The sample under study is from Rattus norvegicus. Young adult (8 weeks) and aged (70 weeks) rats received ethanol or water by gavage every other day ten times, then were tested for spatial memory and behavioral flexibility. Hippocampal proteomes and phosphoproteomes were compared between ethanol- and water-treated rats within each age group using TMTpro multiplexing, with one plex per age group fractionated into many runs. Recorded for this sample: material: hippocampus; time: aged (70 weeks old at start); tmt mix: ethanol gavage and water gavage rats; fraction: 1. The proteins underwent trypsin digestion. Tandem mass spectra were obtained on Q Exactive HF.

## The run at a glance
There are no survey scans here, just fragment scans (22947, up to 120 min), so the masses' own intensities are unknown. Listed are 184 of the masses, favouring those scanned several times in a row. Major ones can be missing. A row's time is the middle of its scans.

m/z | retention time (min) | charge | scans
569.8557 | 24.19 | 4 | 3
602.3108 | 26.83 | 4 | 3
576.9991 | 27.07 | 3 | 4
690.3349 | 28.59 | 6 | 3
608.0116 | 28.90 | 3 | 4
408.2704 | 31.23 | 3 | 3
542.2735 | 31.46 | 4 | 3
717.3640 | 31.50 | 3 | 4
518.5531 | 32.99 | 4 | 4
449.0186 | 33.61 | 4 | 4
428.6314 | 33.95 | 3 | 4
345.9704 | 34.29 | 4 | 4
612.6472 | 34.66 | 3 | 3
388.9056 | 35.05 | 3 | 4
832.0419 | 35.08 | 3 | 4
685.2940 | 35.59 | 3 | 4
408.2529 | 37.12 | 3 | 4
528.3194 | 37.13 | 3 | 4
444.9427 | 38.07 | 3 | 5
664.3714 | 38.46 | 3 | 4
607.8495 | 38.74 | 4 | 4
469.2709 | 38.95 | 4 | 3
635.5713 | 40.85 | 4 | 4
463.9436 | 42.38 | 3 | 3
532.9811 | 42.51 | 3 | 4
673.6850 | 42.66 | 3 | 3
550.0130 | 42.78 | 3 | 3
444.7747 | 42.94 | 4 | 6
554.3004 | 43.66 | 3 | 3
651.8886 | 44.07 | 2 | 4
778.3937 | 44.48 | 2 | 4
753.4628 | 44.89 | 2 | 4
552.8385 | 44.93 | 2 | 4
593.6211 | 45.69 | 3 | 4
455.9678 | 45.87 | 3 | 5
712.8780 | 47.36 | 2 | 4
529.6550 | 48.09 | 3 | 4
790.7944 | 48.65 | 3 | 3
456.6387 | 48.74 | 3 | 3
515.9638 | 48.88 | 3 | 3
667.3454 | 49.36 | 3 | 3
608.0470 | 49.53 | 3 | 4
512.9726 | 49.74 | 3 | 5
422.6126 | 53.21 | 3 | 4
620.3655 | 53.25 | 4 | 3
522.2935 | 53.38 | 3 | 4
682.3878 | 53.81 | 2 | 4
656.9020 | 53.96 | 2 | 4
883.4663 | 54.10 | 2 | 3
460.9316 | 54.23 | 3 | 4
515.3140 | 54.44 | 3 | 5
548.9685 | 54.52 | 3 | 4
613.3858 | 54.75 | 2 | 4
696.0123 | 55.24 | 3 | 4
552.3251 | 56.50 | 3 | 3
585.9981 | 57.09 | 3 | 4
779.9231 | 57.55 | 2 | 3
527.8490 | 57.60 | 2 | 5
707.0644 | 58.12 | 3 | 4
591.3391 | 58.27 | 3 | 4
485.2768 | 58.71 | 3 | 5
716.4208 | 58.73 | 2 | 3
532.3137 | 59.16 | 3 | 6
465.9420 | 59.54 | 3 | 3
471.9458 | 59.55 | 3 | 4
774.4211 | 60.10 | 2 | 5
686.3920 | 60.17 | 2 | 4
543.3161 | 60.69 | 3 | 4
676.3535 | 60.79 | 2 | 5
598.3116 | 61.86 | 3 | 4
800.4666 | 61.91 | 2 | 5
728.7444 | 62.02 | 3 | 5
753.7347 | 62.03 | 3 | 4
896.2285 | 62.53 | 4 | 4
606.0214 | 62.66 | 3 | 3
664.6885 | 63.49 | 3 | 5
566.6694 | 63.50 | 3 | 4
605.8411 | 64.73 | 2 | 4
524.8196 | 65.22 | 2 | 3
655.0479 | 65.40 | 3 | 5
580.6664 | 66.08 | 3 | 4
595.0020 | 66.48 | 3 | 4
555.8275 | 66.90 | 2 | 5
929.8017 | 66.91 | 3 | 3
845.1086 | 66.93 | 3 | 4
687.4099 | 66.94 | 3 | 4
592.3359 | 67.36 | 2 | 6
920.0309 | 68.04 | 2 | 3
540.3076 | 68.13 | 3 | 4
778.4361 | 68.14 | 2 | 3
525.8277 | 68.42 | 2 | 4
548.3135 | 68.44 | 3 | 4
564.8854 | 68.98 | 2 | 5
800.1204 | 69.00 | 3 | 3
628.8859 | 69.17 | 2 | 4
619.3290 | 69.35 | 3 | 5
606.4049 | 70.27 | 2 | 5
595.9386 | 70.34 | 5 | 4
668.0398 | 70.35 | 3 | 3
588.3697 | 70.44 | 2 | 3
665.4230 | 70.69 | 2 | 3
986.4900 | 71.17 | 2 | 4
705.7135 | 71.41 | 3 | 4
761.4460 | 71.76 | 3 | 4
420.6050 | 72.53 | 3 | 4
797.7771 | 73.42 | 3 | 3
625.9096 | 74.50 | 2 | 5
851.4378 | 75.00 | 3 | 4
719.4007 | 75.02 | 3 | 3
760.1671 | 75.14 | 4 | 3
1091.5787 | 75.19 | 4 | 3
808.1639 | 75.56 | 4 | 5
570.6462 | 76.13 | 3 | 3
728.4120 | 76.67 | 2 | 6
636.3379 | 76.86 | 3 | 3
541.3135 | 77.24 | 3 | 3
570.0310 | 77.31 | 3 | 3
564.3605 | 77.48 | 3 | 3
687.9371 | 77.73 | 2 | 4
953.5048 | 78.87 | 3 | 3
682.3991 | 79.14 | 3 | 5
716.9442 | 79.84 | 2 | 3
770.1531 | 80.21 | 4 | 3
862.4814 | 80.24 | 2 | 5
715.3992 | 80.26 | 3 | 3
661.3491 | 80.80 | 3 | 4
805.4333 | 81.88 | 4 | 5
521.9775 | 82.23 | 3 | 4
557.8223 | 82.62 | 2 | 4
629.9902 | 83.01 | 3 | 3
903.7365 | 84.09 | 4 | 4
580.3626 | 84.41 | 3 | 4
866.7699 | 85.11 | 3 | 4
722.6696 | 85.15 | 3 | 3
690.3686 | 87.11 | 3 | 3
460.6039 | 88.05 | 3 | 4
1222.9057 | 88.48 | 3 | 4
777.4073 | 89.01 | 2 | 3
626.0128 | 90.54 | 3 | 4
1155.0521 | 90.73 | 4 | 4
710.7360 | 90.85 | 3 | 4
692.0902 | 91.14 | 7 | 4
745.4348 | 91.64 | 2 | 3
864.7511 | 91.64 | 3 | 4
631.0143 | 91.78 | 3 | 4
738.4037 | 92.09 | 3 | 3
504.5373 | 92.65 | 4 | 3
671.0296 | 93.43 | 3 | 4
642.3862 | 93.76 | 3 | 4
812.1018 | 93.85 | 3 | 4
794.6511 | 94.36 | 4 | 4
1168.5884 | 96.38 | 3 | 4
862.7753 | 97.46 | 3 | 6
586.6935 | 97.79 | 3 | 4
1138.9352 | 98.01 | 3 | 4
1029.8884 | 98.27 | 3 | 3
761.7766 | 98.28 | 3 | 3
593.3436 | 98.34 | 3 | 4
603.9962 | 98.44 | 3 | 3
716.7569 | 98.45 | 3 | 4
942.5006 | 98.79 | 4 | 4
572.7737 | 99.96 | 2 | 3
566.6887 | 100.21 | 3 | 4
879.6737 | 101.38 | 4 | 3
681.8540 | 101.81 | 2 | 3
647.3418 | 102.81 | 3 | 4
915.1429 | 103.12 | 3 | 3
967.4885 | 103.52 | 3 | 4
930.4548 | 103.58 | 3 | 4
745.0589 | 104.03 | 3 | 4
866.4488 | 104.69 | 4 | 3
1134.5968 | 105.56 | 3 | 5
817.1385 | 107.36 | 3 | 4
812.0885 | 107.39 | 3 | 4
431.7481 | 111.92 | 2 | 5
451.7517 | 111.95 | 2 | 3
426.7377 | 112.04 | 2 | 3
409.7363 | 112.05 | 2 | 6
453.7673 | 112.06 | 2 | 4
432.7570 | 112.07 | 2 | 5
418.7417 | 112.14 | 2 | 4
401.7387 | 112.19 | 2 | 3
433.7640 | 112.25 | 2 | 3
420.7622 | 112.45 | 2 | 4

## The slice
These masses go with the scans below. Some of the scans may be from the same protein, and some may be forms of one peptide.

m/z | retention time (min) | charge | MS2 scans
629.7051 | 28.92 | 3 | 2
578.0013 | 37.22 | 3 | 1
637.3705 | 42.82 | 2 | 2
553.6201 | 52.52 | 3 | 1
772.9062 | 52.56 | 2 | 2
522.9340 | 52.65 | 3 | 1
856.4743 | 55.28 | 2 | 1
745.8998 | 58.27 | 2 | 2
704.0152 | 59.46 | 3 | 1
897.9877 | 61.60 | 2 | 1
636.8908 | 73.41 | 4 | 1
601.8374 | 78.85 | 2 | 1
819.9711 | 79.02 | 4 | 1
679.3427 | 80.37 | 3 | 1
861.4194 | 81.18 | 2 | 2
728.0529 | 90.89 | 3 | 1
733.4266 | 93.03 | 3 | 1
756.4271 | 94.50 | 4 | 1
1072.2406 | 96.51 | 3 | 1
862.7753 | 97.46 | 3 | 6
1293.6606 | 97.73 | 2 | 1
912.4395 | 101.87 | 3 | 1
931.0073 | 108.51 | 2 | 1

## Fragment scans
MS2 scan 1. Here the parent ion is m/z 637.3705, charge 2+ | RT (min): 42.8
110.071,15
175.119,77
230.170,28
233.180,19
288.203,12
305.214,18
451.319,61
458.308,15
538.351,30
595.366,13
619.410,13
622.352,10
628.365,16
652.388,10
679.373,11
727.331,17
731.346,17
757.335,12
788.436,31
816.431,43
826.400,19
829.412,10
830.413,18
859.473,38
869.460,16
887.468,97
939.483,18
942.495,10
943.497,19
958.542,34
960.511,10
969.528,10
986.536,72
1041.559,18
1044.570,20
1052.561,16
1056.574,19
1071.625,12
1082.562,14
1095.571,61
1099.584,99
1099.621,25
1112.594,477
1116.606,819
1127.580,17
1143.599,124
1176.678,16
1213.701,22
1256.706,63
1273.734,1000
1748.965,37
Peptide matches:
1) [TMTpro]-PGYGHAVLR [fairly high]
Protein: Citrate synthase, mitochondrial (Cs, Q8VHF5)
Assignments:
m/z 110.071: imm(H)
m/z 175.119: y(1)
m/z 288.203: y(2)
m/z 305.214: intact tag
m/z 458.308: y(4)
m/z 595.366: y(5)
m/z 622.352: b(3)
m/z 628.365: precursor-H2O²⁺
m/z 652.388: y(6)
m/z 679.373: b(4)
m/z 788.436: a(5)
m/z 816.431: b(5)
m/z 859.473: a(6)
m/z 869.460: b(6)-H2O
m/z 887.468: b(6)
m/z 958.542: a(7)
m/z 986.536: b(7)
m/z 1071.625: a(8)
m/z 1099.621: b(8)
m/z 1273.734: precursor

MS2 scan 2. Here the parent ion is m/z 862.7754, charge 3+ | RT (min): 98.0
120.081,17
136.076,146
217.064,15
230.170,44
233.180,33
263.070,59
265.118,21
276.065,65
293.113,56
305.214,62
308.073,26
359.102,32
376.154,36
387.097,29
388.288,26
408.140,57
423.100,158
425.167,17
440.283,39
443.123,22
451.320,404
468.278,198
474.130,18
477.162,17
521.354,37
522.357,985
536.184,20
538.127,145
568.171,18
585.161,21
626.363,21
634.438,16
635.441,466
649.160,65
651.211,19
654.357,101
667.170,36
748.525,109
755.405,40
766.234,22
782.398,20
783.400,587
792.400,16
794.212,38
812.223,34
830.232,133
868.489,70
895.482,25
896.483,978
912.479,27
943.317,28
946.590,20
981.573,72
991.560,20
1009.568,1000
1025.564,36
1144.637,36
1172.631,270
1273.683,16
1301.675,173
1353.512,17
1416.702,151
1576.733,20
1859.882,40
Peptide matches:
1) [TMTpro]-YWELIYEDC[Carbamidomethyl]M[Oxidation]DLIAK[TMTpro] [high]
Protein: Citrate synthase, mitochondrial (Cs, Q8VHF5)
Assignments:
m/z 136.076: imm(Y)
m/z 263.070: int M[Oxidation]D
m/z 265.118: int YE-CO
m/z 276.065: int DC[Carbamidomethyl]
m/z 293.113: int YE
m/z 305.214: intact tag
m/z 308.073: int C[Carbamidomethyl]M[Oxidation]
m/z 376.154: int M[Oxidation]DL
m/z 408.140: int YED
m/z 423.100: int DC[Carbamidomethyl]M[Oxidation]
m/z 440.283: a(1)
m/z 451.320: y(1)
m/z 468.278: b(1)
m/z 522.357: y(2)
m/z 536.184: int C[Carbamidomethyl]M[Oxidation]DL
m/z 538.127: int DC[Carbamidomethyl]M[Oxidation]D
m/z 568.171: int YEDC[Carbamidomethyl]
m/z 626.363: a(2)
m/z 635.441: y(3)
m/z 654.357: b(2)
m/z 748.525: y(4)
m/z 755.405: a(3)
m/z 783.400: b(3)
m/z 868.489: a(4)
m/z 896.483: b(4)
m/z 946.590: y(6)-CH4SO
m/z 981.573: a(5)
m/z 991.560: b(5)-H2O
m/z 1009.568: b(5)
m/z 1144.637: a(6)
m/z 1172.631: b(6)
m/z 1273.683: a(7)
m/z 1301.675: b(7)
m/z 1416.702: b(8)
m/z 1576.733: b(9)

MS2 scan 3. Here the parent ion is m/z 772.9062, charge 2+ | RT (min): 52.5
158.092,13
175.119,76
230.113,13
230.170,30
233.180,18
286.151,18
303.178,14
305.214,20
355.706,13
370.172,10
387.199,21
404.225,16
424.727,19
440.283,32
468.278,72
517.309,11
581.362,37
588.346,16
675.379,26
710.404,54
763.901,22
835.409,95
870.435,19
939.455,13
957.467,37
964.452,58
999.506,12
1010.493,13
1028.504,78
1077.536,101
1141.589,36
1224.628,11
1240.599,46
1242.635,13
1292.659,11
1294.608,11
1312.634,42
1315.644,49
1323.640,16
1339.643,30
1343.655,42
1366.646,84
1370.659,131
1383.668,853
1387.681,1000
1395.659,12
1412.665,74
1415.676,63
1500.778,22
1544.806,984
Peptide matches:
1) [TMTpro]-YLEC[Carbamidomethyl]SALTQR [high]
Protein: Ras-related C3 botulinum toxin substrate 1 (Rac1, Q6RUV5)
Assignments:
m/z 158.092: y(1)-NH3
m/z 175.119: y(1)
m/z 286.151: y(2)-NH3
m/z 303.178: y(2)
m/z 305.214: intact tag
m/z 387.199: y(3)-NH3
m/z 404.225: y(3)
m/z 440.283: a(1)
m/z 468.278: b(1)
m/z 517.309: y(4)
m/z 581.362: b(2)
m/z 588.346: y(5)
m/z 675.379: y(6)
m/z 710.404: b(3)
m/z 763.901: precursor-H2O²⁺
m/z 835.409: y(7)
m/z 870.435: b(4)
m/z 939.455: b(5)-H2O
m/z 957.467: b(5)
m/z 964.452: y(8)
m/z 1010.493: b(6)-H2O
m/z 1028.504: b(6)
m/z 1077.536: y(9)
m/z 1141.589: b(7)
m/z 1224.628: b(8)-H2O
m/z 1242.635: b(8)
m/z 1544.806: precursor

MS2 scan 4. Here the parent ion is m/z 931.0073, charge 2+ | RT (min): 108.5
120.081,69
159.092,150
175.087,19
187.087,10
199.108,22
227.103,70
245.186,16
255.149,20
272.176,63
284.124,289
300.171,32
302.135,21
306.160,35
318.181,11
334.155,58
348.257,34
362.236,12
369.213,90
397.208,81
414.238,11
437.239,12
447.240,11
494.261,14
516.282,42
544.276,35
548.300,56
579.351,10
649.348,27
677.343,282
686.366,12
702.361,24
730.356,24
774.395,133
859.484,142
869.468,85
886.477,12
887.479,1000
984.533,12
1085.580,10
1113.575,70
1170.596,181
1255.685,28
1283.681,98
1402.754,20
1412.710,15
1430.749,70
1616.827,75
Peptide matches:
1) [TMTpro]-GGEEPLPEGLFWLL [high]
Protein: Citrate synthase, mitochondrial (Cs, Q8VHF5)
Assignments:
m/z 120.081: imm(F)
m/z 159.092: imm(W)
m/z 199.108: int EP-CO
m/z 227.103: int EP
m/z 245.186: y(2)
m/z 272.176: int WL-CO
m/z 284.124: int PEG
m/z 300.171: int WL
m/z 306.160: int FW-CO
m/z 318.181: int GLF
m/z 334.155: int FW
m/z 362.236: b(1)
m/z 397.208: int LPEG
m/z 437.239: int EPLP
m/z 447.240: int LFW
m/z 494.261: int PLPEG
m/z 544.276: int PEGLF
m/z 548.300: b(3)
m/z 649.348: a(4)
m/z 677.343: b(4)
m/z 730.356: int PEGLFW
m/z 774.395: b(5)
m/z 859.484: a(6)
m/z 869.468: b(6)-H2O
m/z 887.479: b(6)
m/z 984.533: b(7)
m/z 1085.580: a(8)
m/z 1113.575: b(8)
m/z 1170.596: b(9)
m/z 1255.685: a(10)
m/z 1283.681: b(10)
m/z 1402.754: a(11)
m/z 1430.749: b(11)
m/z 1616.827: b(12)

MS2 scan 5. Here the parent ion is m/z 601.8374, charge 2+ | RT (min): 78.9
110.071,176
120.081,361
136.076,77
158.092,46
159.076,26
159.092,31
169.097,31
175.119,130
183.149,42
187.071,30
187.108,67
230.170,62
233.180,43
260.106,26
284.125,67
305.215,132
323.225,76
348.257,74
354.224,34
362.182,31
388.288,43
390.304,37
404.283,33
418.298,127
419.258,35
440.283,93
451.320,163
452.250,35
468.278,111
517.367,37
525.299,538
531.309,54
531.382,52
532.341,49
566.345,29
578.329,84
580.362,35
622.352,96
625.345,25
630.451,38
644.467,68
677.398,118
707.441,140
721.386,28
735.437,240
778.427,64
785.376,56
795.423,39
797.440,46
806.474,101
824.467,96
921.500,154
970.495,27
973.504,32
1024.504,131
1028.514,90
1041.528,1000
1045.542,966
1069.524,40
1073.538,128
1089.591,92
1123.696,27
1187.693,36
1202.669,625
Peptide matches:
1) [TMTpro]-LC[Carbamidomethyl]VFFGR [fairly high]
Protein: Phosphoinositide 3-kinase regulatory subunit 4 (Pik3r4, P0C0R5)
Assignments:
m/z 120.081: imm(F)
m/z 158.092: y(1)-NH3
m/z 175.119: y(1)
m/z 305.215: intact tag
m/z 362.182: y(3)-NH3
m/z 390.304: a(1)
m/z 418.298: b(1)
m/z 578.329: b(2)
m/z 625.345: y(5)
m/z 677.398: b(3)
m/z 785.376: y(6)
m/z 824.467: b(4)
m/z 1202.669: precursor

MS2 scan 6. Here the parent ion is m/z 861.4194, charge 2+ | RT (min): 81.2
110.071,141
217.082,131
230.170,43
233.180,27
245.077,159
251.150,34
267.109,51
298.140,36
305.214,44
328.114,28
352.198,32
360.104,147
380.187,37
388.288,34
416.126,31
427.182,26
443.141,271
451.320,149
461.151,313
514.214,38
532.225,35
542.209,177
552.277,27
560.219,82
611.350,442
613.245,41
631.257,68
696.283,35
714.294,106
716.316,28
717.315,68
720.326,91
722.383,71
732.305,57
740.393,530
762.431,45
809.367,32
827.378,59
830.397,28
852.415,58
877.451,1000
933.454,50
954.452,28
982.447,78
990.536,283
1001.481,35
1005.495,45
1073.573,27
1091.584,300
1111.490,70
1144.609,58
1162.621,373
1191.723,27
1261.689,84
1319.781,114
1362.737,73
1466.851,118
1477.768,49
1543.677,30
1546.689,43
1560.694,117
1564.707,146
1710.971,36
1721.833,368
Peptide matches: no peptide assigned

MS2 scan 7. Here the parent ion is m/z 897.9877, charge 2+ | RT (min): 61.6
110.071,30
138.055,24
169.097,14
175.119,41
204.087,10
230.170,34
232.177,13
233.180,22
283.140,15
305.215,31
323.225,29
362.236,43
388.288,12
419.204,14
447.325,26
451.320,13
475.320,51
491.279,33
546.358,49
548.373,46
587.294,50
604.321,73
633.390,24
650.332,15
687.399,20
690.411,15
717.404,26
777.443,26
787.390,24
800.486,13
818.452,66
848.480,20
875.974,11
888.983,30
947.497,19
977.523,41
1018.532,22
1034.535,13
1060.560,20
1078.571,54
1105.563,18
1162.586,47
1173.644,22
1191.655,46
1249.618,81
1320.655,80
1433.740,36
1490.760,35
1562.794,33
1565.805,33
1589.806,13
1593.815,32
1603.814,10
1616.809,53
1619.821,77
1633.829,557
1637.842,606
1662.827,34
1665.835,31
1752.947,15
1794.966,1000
Peptide matches:
1) [TMTpro]-GLASGSAETLPANFR [high]
Protein: PTPRF interacting protein alpha 1 (Ppfia1, A0A0G2K3L9)
Assignments:
m/z 175.119: y(1)
m/z 283.140: int PAN
m/z 305.215: intact tag
m/z 362.236: b(1)
m/z 419.204: y(3)-NH3
m/z 447.325: a(2)
m/z 475.320: b(2)
m/z 546.358: b(3)
m/z 587.294: y(5)-NH3
m/z 604.321: y(5)
m/z 633.390: b(4)
m/z 690.411: b(5)
m/z 717.404: y(6)
m/z 777.443: b(6)
m/z 818.452: y(7)
m/z 848.480: b(7)
m/z 888.983: precursor-H2O²⁺
m/z 947.497: y(8)
m/z 977.523: b(8)
m/z 1018.532: y(9)
m/z 1060.560: b(9)-H2O
m/z 1078.571: b(9)
m/z 1105.563: y(10)
m/z 1162.586: y(11)
m/z 1173.644: b(10)-H2O
m/z 1191.655: b(10)
m/z 1249.618: y(12)
m/z 1320.655: y(13)
m/z 1433.740: y(14)
m/z 1794.966: precursor

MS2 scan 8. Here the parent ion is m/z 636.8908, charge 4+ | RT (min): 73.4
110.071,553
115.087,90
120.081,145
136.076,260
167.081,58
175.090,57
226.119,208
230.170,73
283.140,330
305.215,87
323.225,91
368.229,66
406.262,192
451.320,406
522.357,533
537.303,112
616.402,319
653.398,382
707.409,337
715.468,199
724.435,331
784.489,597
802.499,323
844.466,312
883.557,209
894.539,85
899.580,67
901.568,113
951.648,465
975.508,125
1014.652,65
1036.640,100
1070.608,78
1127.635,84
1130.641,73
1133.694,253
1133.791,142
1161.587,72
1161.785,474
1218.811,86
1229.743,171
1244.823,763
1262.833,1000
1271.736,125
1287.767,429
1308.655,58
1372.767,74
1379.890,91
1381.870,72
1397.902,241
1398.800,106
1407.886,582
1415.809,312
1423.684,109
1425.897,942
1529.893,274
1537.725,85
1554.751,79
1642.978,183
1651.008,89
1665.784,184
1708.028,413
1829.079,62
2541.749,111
Peptide matches:
1) [TMTpro]-K[TMTpro]LTPITYPQGLAMAK[TMTpro] [high]
Protein: Ras-related C3 botulinum toxin substrate 1 (Rac1, Q6RUV5)
Assignments:
m/z 136.076: imm(Y)
m/z 226.119: int PQ
m/z 283.140: int PQG
m/z 305.215: intact tag
m/z 451.320: y(1)
m/z 522.357: y(2)
m/z 653.398: y(3)
m/z 707.409: y(4)-NH3
m/z 724.435: y(4)
m/z 894.539: y(6)
m/z 951.648: b(3)
m/z 1133.791: a(5)
m/z 1161.785: b(5)
m/z 1244.823: b(6)-H2O
m/z 1262.833: b(6)
m/z 1397.902: a(7)
m/z 1407.886: b(7)-H2O
m/z 1425.897: b(7)
m/z 1651.008: b(9)
m/z 1708.028: b(10)

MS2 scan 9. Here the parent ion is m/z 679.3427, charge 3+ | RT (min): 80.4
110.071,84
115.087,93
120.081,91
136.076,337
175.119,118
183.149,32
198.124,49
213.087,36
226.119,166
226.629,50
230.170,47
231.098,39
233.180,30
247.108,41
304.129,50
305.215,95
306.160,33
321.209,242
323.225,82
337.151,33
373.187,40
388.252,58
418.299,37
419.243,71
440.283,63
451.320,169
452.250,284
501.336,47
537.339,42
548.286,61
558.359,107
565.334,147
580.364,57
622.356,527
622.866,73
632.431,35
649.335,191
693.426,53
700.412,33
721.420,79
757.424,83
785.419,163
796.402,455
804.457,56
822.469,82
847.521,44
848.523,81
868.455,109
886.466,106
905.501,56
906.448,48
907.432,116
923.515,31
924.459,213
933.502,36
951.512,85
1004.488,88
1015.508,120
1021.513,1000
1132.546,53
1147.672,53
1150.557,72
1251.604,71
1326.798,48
Peptide matches:
1) [TMTpro]-M[Oxidation]LGYTEPQFTELMR [high]
Protein: a variant or close relative of Citrate synthase, mitochondrial (Cs, Q8VHF5)
Assignments:
m/z 120.081: imm(F)
m/z 136.076: imm(Y)
m/z 175.119: y(1)
m/z 198.124: int PQ-CO
m/z 213.087: int TE-H2O
m/z 226.119: int PQ
m/z 231.098: int TE
m/z 305.215: intact tag
m/z 306.160: y(2)
m/z 373.187: int PQF
m/z 419.243: y(3)
m/z 452.250: b(1)
m/z 501.336: b(2)-CH4SO
m/z 537.339: a(2)
m/z 548.286: y(4)
m/z 558.359: b(3)-CH4SO
m/z 565.334: b(2)
m/z 622.356: b(3)
m/z 649.335: y(5)
m/z 721.420: b(4)-CH4SO
m/z 757.424: a(4)
m/z 785.419: b(4)
m/z 796.402: y(6)
m/z 822.469: b(5)-CH4SO
m/z 868.455: b(5)-H2O
m/z 886.466: b(5)
m/z 906.448: y(7)-H2O
m/z 907.432: y(7)-NH3
m/z 924.459: y(7)
m/z 951.512: b(6)-CH4SO
m/z 1004.488: y(8)-NH3
m/z 1015.508: b(6)
m/z 1021.513: y(8)
m/z 1132.546: y(9)-H2O
m/z 1150.557: y(9)
m/z 1251.604: y(10)

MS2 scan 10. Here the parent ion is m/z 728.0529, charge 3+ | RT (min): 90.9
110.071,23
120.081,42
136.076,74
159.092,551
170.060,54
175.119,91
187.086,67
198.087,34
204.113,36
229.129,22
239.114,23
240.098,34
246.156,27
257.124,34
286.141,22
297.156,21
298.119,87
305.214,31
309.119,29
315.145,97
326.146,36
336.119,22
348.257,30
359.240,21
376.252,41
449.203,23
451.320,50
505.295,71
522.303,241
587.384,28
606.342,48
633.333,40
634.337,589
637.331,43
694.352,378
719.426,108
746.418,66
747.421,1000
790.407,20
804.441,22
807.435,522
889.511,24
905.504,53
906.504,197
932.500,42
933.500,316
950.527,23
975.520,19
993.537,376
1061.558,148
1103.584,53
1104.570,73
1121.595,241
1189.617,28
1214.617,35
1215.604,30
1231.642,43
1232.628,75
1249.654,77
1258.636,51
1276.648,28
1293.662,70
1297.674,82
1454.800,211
Peptide matches:
1) [TMTpro]-AEEIWQQSVIGDYLAR [high]
Protein: Nucleolar transcription factor 1 (Ubtf, P25977)
Assignments:
m/z 136.076: imm(Y)
m/z 159.092: imm(W)
m/z 175.119: y(1)
m/z 229.129: y(2)-NH3
m/z 246.156: y(2)
m/z 257.124: int QQ
m/z 286.141: int IGD
m/z 305.214: intact tag
m/z 315.145: int WQ
m/z 336.119: int GDY
m/z 348.257: a(1)
m/z 359.240: y(3)
m/z 376.252: b(1)
m/z 449.203: int IGDY
m/z 505.295: b(2)
m/z 522.303: y(4)
m/z 606.342: a(3)
m/z 634.337: b(3)
m/z 637.331: y(5)
m/z 694.352: y(6)
m/z 719.426: a(4)
m/z 747.421: b(4)
m/z 790.407: y(7)-NH3
m/z 807.435: y(7)
m/z 905.504: a(5)
m/z 906.504: y(8)
m/z 933.500: b(5)
m/z 975.520: y(9)-H2O
m/z 993.537: y(9)
m/z 1061.558: b(6)
m/z 1103.584: y(10)-H2O
m/z 1104.570: y(10)-NH3
m/z 1121.595: y(10)
m/z 1189.617: b(7)
m/z 1231.642: y(11)-H2O
m/z 1232.628: y(11)-NH3
m/z 1249.654: y(11)
m/z 1258.636: b(8)-H2O
m/z 1276.648: b(8)

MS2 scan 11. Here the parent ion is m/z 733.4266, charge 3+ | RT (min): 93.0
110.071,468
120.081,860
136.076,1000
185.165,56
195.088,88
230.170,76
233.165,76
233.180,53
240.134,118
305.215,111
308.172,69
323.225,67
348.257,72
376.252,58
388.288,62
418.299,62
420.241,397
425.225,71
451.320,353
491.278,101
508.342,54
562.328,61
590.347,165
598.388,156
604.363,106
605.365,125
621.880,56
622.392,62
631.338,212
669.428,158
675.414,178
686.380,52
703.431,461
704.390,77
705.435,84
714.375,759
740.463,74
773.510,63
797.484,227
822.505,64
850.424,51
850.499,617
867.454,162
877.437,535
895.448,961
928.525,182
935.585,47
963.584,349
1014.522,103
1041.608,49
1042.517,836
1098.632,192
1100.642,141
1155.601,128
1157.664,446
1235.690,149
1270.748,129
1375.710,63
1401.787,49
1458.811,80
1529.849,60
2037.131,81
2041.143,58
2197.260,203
Peptide matches:
1) [TMTpro]-ADVLFIHGLMGAAFK[TMTpro] [high]
Protein: Protein SERAC1 (Serac1, A0ABK0L0E4)
Assignments:
m/z 110.071: imm(H)
m/z 120.081: imm(F)
m/z 195.088: int HG
m/z 305.215: intact tag
m/z 308.172: int IHG
m/z 348.257: a(1)
m/z 376.252: b(1)
m/z 451.320: y(1)
m/z 491.278: b(2)
m/z 590.347: b(3)
m/z 598.388: y(2)
m/z 669.428: y(3)
m/z 703.431: b(4)
m/z 740.463: y(4)
m/z 797.484: y(5)
m/z 822.505: a(5)
m/z 850.499: b(5)
m/z 928.525: y(6)
m/z 935.585: a(6)
m/z 963.584: b(6)
m/z 1041.608: y(7)
m/z 1098.632: y(8)
m/z 1100.642: b(7)
m/z 1157.664: b(8)
m/z 1235.690: y(9)
m/z 1270.748: b(9)
m/z 1401.787: b(10)
m/z 1458.811: b(11)
m/z 1529.849: b(12)

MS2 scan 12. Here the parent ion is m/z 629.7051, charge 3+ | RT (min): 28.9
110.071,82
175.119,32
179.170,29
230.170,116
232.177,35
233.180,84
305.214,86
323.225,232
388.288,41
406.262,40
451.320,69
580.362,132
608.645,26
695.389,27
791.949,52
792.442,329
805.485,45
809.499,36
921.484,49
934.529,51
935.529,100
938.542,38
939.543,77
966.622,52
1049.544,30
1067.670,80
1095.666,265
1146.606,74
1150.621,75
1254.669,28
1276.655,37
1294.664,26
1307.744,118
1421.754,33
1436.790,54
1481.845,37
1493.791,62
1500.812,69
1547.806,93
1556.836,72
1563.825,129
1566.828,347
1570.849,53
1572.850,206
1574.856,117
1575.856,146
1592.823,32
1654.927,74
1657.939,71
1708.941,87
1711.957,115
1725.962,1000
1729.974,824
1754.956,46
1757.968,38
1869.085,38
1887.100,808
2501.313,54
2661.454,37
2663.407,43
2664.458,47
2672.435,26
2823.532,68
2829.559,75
Peptide matches:
1) [TMTpro]-TK[TMTpro]QEPDEK[TMTpro] [high]
Protein: Phosphoinositide 3-kinase regulatory subunit 4 (Pik3r4, P0C0R5)
Assignments:
m/z 305.214: intact tag
m/z 406.262: b(1)
m/z 451.320: y(1)
m/z 580.362: y(2)
m/z 695.389: y(3)
m/z 792.442: y(4)
m/z 921.484: y(5)
m/z 966.622: b(3)
m/z 1049.544: y(6)
m/z 1067.670: a(4)
m/z 1095.666: b(4)
m/z 1307.744: b(6)
m/z 1436.790: b(7)
m/z 1481.845: y(7)
m/z 1887.100: precursor

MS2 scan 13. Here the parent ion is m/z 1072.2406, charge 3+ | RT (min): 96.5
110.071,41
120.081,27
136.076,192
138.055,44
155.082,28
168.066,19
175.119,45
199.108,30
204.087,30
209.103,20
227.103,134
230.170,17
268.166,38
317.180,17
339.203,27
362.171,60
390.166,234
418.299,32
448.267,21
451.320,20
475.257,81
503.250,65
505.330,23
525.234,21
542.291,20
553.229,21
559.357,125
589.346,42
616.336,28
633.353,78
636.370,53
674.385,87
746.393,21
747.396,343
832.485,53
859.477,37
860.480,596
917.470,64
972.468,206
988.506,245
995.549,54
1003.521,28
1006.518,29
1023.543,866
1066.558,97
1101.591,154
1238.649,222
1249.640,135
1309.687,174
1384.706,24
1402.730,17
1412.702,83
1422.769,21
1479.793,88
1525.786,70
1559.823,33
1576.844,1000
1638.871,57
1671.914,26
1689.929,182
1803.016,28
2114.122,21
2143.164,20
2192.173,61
Peptide matches:
1) [TMTpro]-NDVNIYPEYILPGIAHLAQDDATIVR [high]
Protein: Phosphoinositide 3-kinase regulatory subunit 4 (Pik3r4, P0C0R5)
Assignments:
m/z 110.071: imm(H)
m/z 136.076: imm(Y)
m/z 155.082: int PG
m/z 175.119: y(1)
m/z 199.108: int PE-CO
m/z 209.103: int AH
m/z 227.103: int PE
m/z 268.166: int LPG
m/z 339.203: int PGIA
m/z 390.166: int YPE
m/z 503.250: int IYPE
m/z 542.291: y(10)-H2O²⁺
m/z 553.229: int YPEY
m/z 559.357: y(5)
m/z 589.346: int PGIAHL
m/z 616.336: int PEYIL
m/z 633.353: b(3)
m/z 674.385: y(6)
m/z 747.396: b(4)
m/z 832.485: a(5)
m/z 860.480: b(5)
m/z 917.470: y(8)
m/z 988.506: y(9)
m/z 995.549: a(6)
m/z 1006.518: b(6)-NH3
m/z 1023.543: b(6)
m/z 1066.558: precursor-NH3³⁺
m/z 1101.591: y(10)
m/z 1238.649: y(11)
m/z 1249.640: b(8)
m/z 1309.687: y(12)
m/z 1384.706: a(9)
m/z 1412.702: b(9)
m/z 1422.769: y(13)
m/z 1479.793: y(14)
m/z 1525.786: b(10)
m/z 1559.823: y(15)-NH3
m/z 1576.844: y(15)
m/z 1638.871: b(11)
m/z 1671.914: y(16)-H2O
m/z 1689.929: y(16)
m/z 1803.016: y(17)
m/z 2114.122: b(16)
m/z 2192.173: y(20)

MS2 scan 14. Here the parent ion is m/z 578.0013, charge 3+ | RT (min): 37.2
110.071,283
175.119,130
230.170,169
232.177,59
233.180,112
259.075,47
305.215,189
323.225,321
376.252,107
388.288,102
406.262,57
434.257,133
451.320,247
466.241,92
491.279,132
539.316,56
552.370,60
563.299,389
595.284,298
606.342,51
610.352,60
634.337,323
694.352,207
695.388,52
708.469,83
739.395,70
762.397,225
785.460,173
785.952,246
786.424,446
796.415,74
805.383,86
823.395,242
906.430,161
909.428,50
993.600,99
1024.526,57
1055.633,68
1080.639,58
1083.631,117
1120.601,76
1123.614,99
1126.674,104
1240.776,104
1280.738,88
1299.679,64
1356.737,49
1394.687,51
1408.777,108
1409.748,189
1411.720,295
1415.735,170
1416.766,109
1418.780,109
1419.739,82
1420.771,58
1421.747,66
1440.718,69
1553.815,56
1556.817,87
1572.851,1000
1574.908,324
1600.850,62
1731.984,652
Peptide matches:
1) [TMTpro]-AYAEGIN[Deamidated]RTK[TMTpro] [fairly high]
Protein: Citrate synthase, mitochondrial (Cs, Q8VHF5)
Assignments:
m/z 305.215: intact tag
m/z 376.252: b(1)
m/z 451.320: y(1)
m/z 539.316: b(2)
m/z 552.370: y(2)
m/z 610.352: b(3)
m/z 708.469: y(3)
m/z 739.395: b(4)
m/z 796.415: b(5)
m/z 993.600: y(6)
m/z 1024.526: b(7)
m/z 1356.737: y(9)
m/z 1731.984: precursor

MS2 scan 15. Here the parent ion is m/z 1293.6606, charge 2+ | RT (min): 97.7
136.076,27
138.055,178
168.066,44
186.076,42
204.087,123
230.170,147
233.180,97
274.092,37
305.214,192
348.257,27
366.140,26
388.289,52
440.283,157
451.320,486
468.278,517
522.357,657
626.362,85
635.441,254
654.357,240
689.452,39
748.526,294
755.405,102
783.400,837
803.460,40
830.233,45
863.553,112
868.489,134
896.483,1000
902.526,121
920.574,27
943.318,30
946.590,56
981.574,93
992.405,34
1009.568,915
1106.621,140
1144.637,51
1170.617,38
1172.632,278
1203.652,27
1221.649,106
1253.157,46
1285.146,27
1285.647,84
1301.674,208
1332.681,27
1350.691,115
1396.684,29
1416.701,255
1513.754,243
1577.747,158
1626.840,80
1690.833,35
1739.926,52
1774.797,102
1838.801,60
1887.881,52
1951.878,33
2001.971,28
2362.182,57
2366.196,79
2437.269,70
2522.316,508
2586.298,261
Same neutral mass as scan 2, at another charge and at about the same time. The peaks in common include scan 2's b(5), b(6), b(7), b(8), y(1), y(2), y(3) and y(4).
Peptide matches:
1) [TMTpro]-YWELIYEDC[Carbamidomethyl]M[Oxidation]DLIAK[TMTpro] [high]
Protein: Citrate synthase, mitochondrial (Cs, Q8VHF5)
Assignments:
m/z 136.076: imm(Y)
m/z 305.214: intact tag
m/z 440.283: a(1)
m/z 451.320: y(1)
m/z 468.278: b(1)
m/z 522.357: y(2)
m/z 626.362: a(2)
m/z 635.441: y(3)
m/z 654.357: b(2)
m/z 748.526: y(4)
m/z 755.405: a(3)
m/z 783.400: b(3)
m/z 863.553: y(5)
m/z 868.489: a(4)
m/z 896.483: b(4)
m/z 946.590: y(6)-CH4SO
m/z 981.574: a(5)
m/z 1009.568: b(5)
m/z 1106.621: y(7)-CH4SO
m/z 1144.637: a(6)
m/z 1170.617: y(7)
m/z 1172.632: b(6)
m/z 1221.649: y(8)-CH4SO
m/z 1285.146: precursor-NH3²⁺
m/z 1285.647: y(8)
m/z 1301.674: b(7)
m/z 1350.691: y(9)-CH4SO
m/z 1396.684: y(9)-H2O
m/z 1416.701: b(8)
m/z 1513.754: y(10)-CH4SO
m/z 1577.747: y(10)
m/z 1626.840: y(11)-CH4SO
m/z 1690.833: y(11)
m/z 1739.926: y(12)-CH4SO
m/z 1774.797: b(11)-CH4SO
m/z 1838.801: b(11)
m/z 1887.881: b(12)-CH4SO
m/z 1951.878: b(12)
m/z 2586.298: precursor

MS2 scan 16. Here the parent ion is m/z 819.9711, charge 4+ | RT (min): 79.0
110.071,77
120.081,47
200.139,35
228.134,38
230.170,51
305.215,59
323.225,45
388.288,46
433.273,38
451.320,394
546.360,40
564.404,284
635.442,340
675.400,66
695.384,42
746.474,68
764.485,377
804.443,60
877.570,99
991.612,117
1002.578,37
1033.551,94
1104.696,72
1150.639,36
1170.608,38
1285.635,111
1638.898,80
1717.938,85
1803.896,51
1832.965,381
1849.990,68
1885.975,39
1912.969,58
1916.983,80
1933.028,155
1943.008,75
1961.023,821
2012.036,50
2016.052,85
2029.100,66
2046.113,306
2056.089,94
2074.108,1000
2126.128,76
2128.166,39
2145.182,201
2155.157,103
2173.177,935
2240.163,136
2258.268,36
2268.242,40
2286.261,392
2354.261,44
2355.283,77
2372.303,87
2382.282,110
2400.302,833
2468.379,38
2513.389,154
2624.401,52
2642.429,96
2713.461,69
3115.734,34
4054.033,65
Peptide matches:
1) [TMTpro]-QLEETQHDK[TMTpro]DQLVLNIEALK[TMTpro] [high]
Protein: PTPRF interacting protein alpha 1 (Ppfia1, A0A0G2K3L9)
Assignments:
m/z 110.071: imm(H)
m/z 200.139: int LN-CO
m/z 228.134: int LN
m/z 305.215: intact tag
m/z 433.273: b(1)
m/z 451.320: y(1)
m/z 546.360: b(2)
m/z 564.404: y(2)
m/z 635.442: y(3)
m/z 675.400: b(3)
m/z 746.474: y(4)-H2O
m/z 764.485: y(4)
m/z 804.443: b(4)
m/z 877.570: y(5)
m/z 991.612: y(6)
m/z 1033.551: b(6)
m/z 1104.696: y(7)
m/z 1170.608: b(7)
m/z 1285.635: b(8)
m/z 1717.938: b(9)
m/z 1832.965: b(10)
m/z 1933.028: a(11)
m/z 1943.008: b(11)-H2O
m/z 1961.023: b(11)
m/z 2046.113: a(12)
m/z 2056.089: b(12)-H2O
m/z 2074.108: b(12)
m/z 2145.182: a(13)
m/z 2155.157: b(13)-H2O
m/z 2173.177: b(13)
m/z 2258.268: a(14)
m/z 2268.242: b(14)-H2O
m/z 2286.261: b(14)
m/z 2372.303: a(15)
m/z 2382.282: b(15)-H2O
m/z 2400.302: b(15)
m/z 2513.389: b(16)
m/z 2624.401: b(17)-H2O
m/z 2642.429: b(17)
m/z 2713.461: b(18)

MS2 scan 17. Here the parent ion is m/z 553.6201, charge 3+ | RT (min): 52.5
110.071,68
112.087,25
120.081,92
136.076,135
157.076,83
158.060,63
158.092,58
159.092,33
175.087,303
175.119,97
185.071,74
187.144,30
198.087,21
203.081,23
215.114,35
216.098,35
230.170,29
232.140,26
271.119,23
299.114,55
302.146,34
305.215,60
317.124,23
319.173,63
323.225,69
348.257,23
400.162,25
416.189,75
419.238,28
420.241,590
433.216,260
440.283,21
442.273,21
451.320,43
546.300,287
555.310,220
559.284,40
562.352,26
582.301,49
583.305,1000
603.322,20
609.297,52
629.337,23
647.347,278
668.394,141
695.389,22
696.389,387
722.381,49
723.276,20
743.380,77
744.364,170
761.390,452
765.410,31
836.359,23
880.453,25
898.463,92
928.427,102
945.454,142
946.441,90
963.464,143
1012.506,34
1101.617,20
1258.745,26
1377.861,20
Peptide matches:
1) [TMTpro]-DYIW[Oxidation]NTLNSGR [fairly high]
Protein: Citrate synthase, mitochondrial (Cs, Q8VHF5)
Assignments:
m/z 112.087: imm(R-NH3)
m/z 136.076: imm(Y)
m/z 158.092: y(1)-NH3
m/z 159.092: imm(W)
m/z 175.119: y(1)
m/z 198.087: int NT-H2O
m/z 215.114: y(2)-NH3
m/z 216.098: int NT
m/z 232.140: y(2)
m/z 302.146: y(3)-NH3
m/z 305.215: intact tag
m/z 317.124: int W[Oxidation]N
m/z 319.173: y(3)
m/z 416.189: y(4)-NH3
m/z 420.241: b(1)
m/z 433.216: y(4)
m/z 546.300: y(5)
m/z 555.310: a(2)
m/z 583.305: b(2)
m/z 629.337: y(6)-H2O
m/z 647.347: y(6)
m/z 668.394: a(3)
m/z 696.389: b(3)
m/z 743.380: y(7)-H2O
m/z 744.364: y(7)-NH3
m/z 761.390: y(7)
m/z 880.453: b(4)-H2O
m/z 898.463: b(4)
m/z 945.454: y(8)-H2O
m/z 946.441: y(8)-NH3
m/z 963.464: y(8)
m/z 1012.506: b(5)

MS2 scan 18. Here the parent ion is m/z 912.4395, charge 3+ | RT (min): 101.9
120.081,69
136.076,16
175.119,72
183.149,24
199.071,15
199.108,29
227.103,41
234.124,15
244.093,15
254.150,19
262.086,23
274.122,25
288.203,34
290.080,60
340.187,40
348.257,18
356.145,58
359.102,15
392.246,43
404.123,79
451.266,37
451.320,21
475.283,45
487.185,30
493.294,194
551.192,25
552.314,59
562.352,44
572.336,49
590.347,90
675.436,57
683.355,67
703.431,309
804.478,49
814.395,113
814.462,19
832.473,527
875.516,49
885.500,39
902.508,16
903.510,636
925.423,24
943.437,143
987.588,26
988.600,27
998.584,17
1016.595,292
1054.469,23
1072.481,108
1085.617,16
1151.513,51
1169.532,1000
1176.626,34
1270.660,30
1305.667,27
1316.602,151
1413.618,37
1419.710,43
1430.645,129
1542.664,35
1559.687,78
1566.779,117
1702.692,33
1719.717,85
Peptide matches:
1) [TMTpro]-STPIEALC[Carbamidomethyl]ENFPEEMMTYLR [high]
Protein: Casein kinase I isoform gamma-1 (Csnk1g1, Q62761)
Assignments:
m/z 120.081: imm(F)
m/z 136.076: imm(Y)
m/z 175.119: y(1)
m/z 199.108: int TP
m/z 227.103: int PE
m/z 244.093: int EN
m/z 262.086: int C[Carbamidomethyl]E-CO
m/z 274.122: int LC[Carbamidomethyl]
m/z 288.203: y(2)
m/z 290.080: int C[Carbamidomethyl]E
m/z 340.187: int PIE
m/z 356.145: int PEE
m/z 392.246: b(1)
m/z 404.123: int C[Carbamidomethyl]EN
m/z 451.266: y(3)
m/z 475.283: b(2)-H2O
m/z 487.185: int PEEM
m/z 493.294: b(2)
m/z 551.192: int C[Carbamidomethyl]ENF
m/z 552.314: y(4)
m/z 562.352: a(3)
m/z 572.336: b(3)-H2O
m/z 590.347: b(3)
m/z 675.436: a(4)
m/z 683.355: y(5)
m/z 703.431: b(4)
m/z 804.478: a(5)
m/z 814.395: y(6)
m/z 814.462: b(5)-H2O
m/z 832.473: b(5)
m/z 875.516: a(6)
m/z 885.500: b(6)-H2O
m/z 903.510: b(6)
m/z 925.423: y(7)-H2O
m/z 943.437: y(7)
m/z 988.600: a(7)
m/z 998.584: b(7)-H2O
m/z 1016.595: b(7)
m/z 1054.469: y(8)-H2O
m/z 1072.481: y(8)
m/z 1151.513: y(9)-H2O
m/z 1169.532: y(9)
m/z 1176.626: b(8)
m/z 1305.667: b(9)
m/z 1316.602: y(10)
m/z 1413.618: y(11)-NH3
m/z 1419.710: b(10)
m/z 1430.645: y(11)
m/z 1542.664: y(12)-NH3
m/z 1559.687: y(12)
m/z 1566.779: b(11)
m/z 1702.692: y(13)-NH3
m/z 1719.717: y(13)

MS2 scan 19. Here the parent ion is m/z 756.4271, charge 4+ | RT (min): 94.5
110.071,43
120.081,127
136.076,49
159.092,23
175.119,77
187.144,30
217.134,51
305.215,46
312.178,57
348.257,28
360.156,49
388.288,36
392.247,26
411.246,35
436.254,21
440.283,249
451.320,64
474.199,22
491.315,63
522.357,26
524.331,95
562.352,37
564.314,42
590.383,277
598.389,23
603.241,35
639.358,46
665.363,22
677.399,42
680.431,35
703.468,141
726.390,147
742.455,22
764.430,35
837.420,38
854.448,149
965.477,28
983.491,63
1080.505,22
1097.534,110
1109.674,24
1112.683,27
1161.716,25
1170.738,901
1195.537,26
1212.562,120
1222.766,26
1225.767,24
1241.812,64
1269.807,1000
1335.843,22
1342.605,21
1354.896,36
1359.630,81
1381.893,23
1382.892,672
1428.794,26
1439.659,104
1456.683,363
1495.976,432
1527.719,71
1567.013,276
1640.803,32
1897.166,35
Peptide matches: none found

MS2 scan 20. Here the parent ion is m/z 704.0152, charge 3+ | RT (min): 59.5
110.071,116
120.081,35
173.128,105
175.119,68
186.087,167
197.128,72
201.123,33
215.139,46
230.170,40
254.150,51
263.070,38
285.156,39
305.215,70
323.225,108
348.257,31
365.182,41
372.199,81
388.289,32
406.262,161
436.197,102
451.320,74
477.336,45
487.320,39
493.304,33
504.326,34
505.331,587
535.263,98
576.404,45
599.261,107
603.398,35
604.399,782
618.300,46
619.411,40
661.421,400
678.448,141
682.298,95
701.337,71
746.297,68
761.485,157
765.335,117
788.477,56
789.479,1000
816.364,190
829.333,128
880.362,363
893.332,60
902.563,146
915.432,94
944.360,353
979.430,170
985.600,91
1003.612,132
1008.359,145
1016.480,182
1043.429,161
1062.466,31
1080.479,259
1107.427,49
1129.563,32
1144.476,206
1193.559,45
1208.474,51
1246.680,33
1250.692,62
Peptide matches:
1) [TMTpro]-TVVGQITVDMM[Dioxidation]YGGM[Oxidation]R [low]
2) [TMTpro]-TVVGQITVDM[Dioxidation]MYGGM[Oxidation]R [very low]
These differ only in where the modification sits.
Protein: Citrate synthase, mitochondrial (Cs, Q8VHF5)
Assignments for the leading candidate:
m/z 173.128: int TV-CO
m/z 175.119: y(1)
m/z 186.087: int GQ
m/z 197.128: int IT-H2O
m/z 201.123: int TV
m/z 215.139: int IT
m/z 285.156: int VGQ
m/z 305.215: intact tag
m/z 372.199: y(4)-CH4SO
m/z 406.262: b(1)
m/z 436.197: y(4)
m/z 477.336: a(2)
m/z 487.320: b(2)-H2O
m/z 505.331: b(2)
m/z 535.263: y(5)-CH4SO
m/z 576.404: a(3)
m/z 599.261: y(5)
m/z 604.399: b(3)
m/z 661.421: b(4)
m/z 761.485: a(5)
m/z 789.479: b(5)
m/z 829.333: y(7)-CH4SO
m/z 893.332: y(7)
m/z 902.563: b(6)
m/z 944.360: y(8)-CH4SO
m/z 985.600: b(7)-H2O
m/z 1003.612: b(7)
m/z 1008.359: y(8)
m/z 1043.429: y(9)-CH4SO
m/z 1107.427: y(9)
m/z 1144.476: y(10)-CH4SO
m/z 1208.474: y(10)

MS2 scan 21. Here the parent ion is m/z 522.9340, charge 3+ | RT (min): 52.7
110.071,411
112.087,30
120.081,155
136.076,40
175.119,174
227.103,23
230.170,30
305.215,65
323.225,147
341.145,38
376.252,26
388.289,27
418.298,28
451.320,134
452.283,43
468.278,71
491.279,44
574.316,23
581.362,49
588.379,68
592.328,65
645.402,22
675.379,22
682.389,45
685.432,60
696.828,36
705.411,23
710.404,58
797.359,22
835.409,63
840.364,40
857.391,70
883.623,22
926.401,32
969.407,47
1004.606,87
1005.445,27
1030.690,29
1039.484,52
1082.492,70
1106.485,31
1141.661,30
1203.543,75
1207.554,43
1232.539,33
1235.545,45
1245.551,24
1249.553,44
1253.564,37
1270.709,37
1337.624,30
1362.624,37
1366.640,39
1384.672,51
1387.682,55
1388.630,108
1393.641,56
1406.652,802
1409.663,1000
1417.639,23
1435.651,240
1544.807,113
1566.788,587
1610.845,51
Peptide matches:
1) [TMTpro]-YLEC[Carbamidomethyl]SALTQR with a sodium ion in place of a proton (+21.982 Da); the site is not settled [low]
Protein: Ras-related C3 botulinum toxin substrate 1 (Rac1, Q6RUV5), if the peptide is right
Assignments:
m/z 112.087: imm(R-NH3)
m/z 136.076: imm(Y)
m/z 175.119: y(1)
m/z 305.215: intact tag
m/z 468.278: b(1)
m/z 581.362: b(2)
m/z 675.379: y(6)
m/z 835.409: y(7)
m/z 969.407: y(8)-NH3
m/z 1082.492: y(9)-NH3
m/z 1566.788: precursor

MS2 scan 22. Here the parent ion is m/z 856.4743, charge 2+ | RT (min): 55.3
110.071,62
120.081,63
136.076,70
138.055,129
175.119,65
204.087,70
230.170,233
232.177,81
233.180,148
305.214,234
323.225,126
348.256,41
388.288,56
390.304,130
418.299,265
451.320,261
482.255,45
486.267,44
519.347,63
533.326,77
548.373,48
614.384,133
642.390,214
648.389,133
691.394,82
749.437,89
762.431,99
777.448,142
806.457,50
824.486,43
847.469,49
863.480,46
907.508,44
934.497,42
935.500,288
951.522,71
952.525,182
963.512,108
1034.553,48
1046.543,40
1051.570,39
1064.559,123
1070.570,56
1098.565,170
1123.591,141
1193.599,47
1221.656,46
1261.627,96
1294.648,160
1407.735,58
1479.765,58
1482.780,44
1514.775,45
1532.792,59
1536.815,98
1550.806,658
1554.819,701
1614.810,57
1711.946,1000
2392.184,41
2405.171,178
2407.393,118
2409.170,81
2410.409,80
Peptide matches:
1) [TMTpro]-LTETGEYYK[TMTpro] [high]
Protein: Cullin 2 (Cul2, D4A0H4)
Assignments:
m/z 136.076: imm(Y)
m/z 305.214: intact tag
m/z 390.304: a(1)
m/z 418.299: b(1)
m/z 451.320: y(1)
m/z 482.255: y(5)²⁺
m/z 519.347: b(2)
m/z 614.384: y(2)
m/z 648.389: b(3)
m/z 749.437: b(4)
m/z 777.448: y(3)
m/z 806.457: b(5)
m/z 847.469: precursor-H2O²⁺
m/z 907.508: a(6)
m/z 935.500: b(6)
m/z 963.512: y(5)
m/z 1046.543: y(6)-H2O
m/z 1064.559: y(6)
m/z 1070.570: a(7)
m/z 1098.565: b(7)
m/z 1193.599: y(7)
m/z 1261.627: b(8)
m/z 1294.648: y(8)
m/z 1711.946: precursor

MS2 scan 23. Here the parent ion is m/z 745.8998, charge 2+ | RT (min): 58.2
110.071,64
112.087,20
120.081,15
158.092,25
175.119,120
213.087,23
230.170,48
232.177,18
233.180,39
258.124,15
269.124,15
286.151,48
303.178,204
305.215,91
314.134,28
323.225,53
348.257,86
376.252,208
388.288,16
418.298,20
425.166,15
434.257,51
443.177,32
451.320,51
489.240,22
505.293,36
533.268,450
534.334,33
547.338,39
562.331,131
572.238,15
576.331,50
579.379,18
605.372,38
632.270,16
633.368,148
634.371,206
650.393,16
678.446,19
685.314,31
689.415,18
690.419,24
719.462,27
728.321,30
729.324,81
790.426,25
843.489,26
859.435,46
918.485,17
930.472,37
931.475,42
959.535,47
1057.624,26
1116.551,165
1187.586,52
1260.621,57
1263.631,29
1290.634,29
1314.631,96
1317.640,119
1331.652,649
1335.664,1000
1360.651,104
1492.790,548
Peptide matches:
1) [TMTpro]-AWAIPDTEQR [high]
Protein: Exocyst complex component 7 (Exoc7, O54922)
Assignments:
m/z 112.087: imm(R-NH3)
m/z 158.092: y(1)-NH3
m/z 175.119: y(1)
m/z 286.151: y(2)-NH3
m/z 303.178: y(2)
m/z 305.215: intact tag
m/z 314.134: int PDT
m/z 348.257: a(1)
m/z 376.252: b(1)
m/z 443.177: int PDTE
m/z 533.268: y(4)
m/z 534.334: a(2)
m/z 562.331: b(2)
m/z 605.372: a(3)
m/z 633.368: b(3)
m/z 728.321: y(6)-NH3

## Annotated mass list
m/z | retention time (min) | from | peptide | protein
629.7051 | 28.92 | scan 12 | [TMTpro]-TK[TMTpro]QEPDEK[TMTpro] | Pik3r4
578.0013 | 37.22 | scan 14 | [TMTpro]-AYAEGIN[Deamidated]RTK[TMTpro] | Cs
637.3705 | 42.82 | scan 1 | [TMTpro]-PGYGHAVLR | Cs
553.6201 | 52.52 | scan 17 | [TMTpro]-DYIW[Oxidation]NTLNSGR | Cs
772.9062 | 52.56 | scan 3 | [TMTpro]-YLEC[Carbamidomethyl]SALTQR | Rac1
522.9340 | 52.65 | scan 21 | [TMTpro]-YLEC[Carbamidomethyl]SALTQR with a sodium ion in place of a proton (+21.982 Da); the site is not settled (only a guess) | Rac1, if the peptide is right
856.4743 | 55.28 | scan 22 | [TMTpro]-LTETGEYYK[TMTpro] | Cul2
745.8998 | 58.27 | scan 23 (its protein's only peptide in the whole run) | [TMTpro]-AWAIPDTEQR | Exoc7 (rests on one peptide)
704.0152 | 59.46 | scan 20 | [TMTpro]-TVVGQITVDMM[Dioxidation]YGGM[Oxidation]R (site uncertain) | Cs
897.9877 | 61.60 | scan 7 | [TMTpro]-GLASGSAETLPANFR | Ppfia1
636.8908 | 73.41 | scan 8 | [TMTpro]-K[TMTpro]LTPITYPQGLAMAK[TMTpro] | Rac1
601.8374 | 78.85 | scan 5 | [TMTpro]-LC[Carbamidomethyl]VFFGR | Pik3r4
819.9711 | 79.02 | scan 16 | [TMTpro]-QLEETQHDK[TMTpro]DQLVLNIEALK[TMTpro] | Ppfia1
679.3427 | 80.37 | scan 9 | [TMTpro]-M[Oxidation]LGYTEPQFTELMR | a variant or close relative of Cs
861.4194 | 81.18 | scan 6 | no label | -
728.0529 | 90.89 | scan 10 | [TMTpro]-AEEIWQQSVIGDYLAR | Ubtf
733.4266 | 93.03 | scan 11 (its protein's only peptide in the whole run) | [TMTpro]-ADVLFIHGLMGAAFK[TMTpro] | Serac1 (rests on one peptide)
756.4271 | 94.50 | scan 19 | no label | -
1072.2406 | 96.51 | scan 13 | [TMTpro]-NDVNIYPEYILPGIAHLAQDDATIVR | Pik3r4
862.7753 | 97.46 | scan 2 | [TMTpro]-YWELIYEDC[Carbamidomethyl]M[Oxidation]DLIAK[TMTpro] | Cs
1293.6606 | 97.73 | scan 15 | [TMTpro]-YWELIYEDC[Carbamidomethyl]M[Oxidation]DLIAK[TMTpro] | Cs
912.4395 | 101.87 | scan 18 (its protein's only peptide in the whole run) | [TMTpro]-STPIEALC[Carbamidomethyl]ENFPEEMMTYLR | Csnk1g1 (rests on one peptide)
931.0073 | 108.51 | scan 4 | [TMTpro]-GGEEPLPEGLFWLL | Cs

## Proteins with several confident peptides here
- Scans 1, 2, 4, 9, 14, 15, 17 and 20: 7 peptides of Citrate synthase, mitochondrial (Cs, Q8VHF5) or of its close relatives.
- Scans 3 and 8: 2 peptides of Ras-related C3 botulinum toxin substrate 1 (Rac1, Q6RUV5). These scans cover residues 133-147 and 154-163 of its 192 residues. Scan 21 may belong here too.
- Scans 5, 12 and 13: 3 peptides of Phosphoinositide 3-kinase regulatory subunit 4 (Pik3r4, P0C0R5). These scans cover residues 454-479, 564-570 and 836-843 of its 1358 residues.
- Scans 7 and 16: 2 peptides of PTPRF interacting protein alpha 1 (Ppfia1, A0A0G2K3L9). These scans cover residues 513-532 and 1215-1229 of its 1266 residues.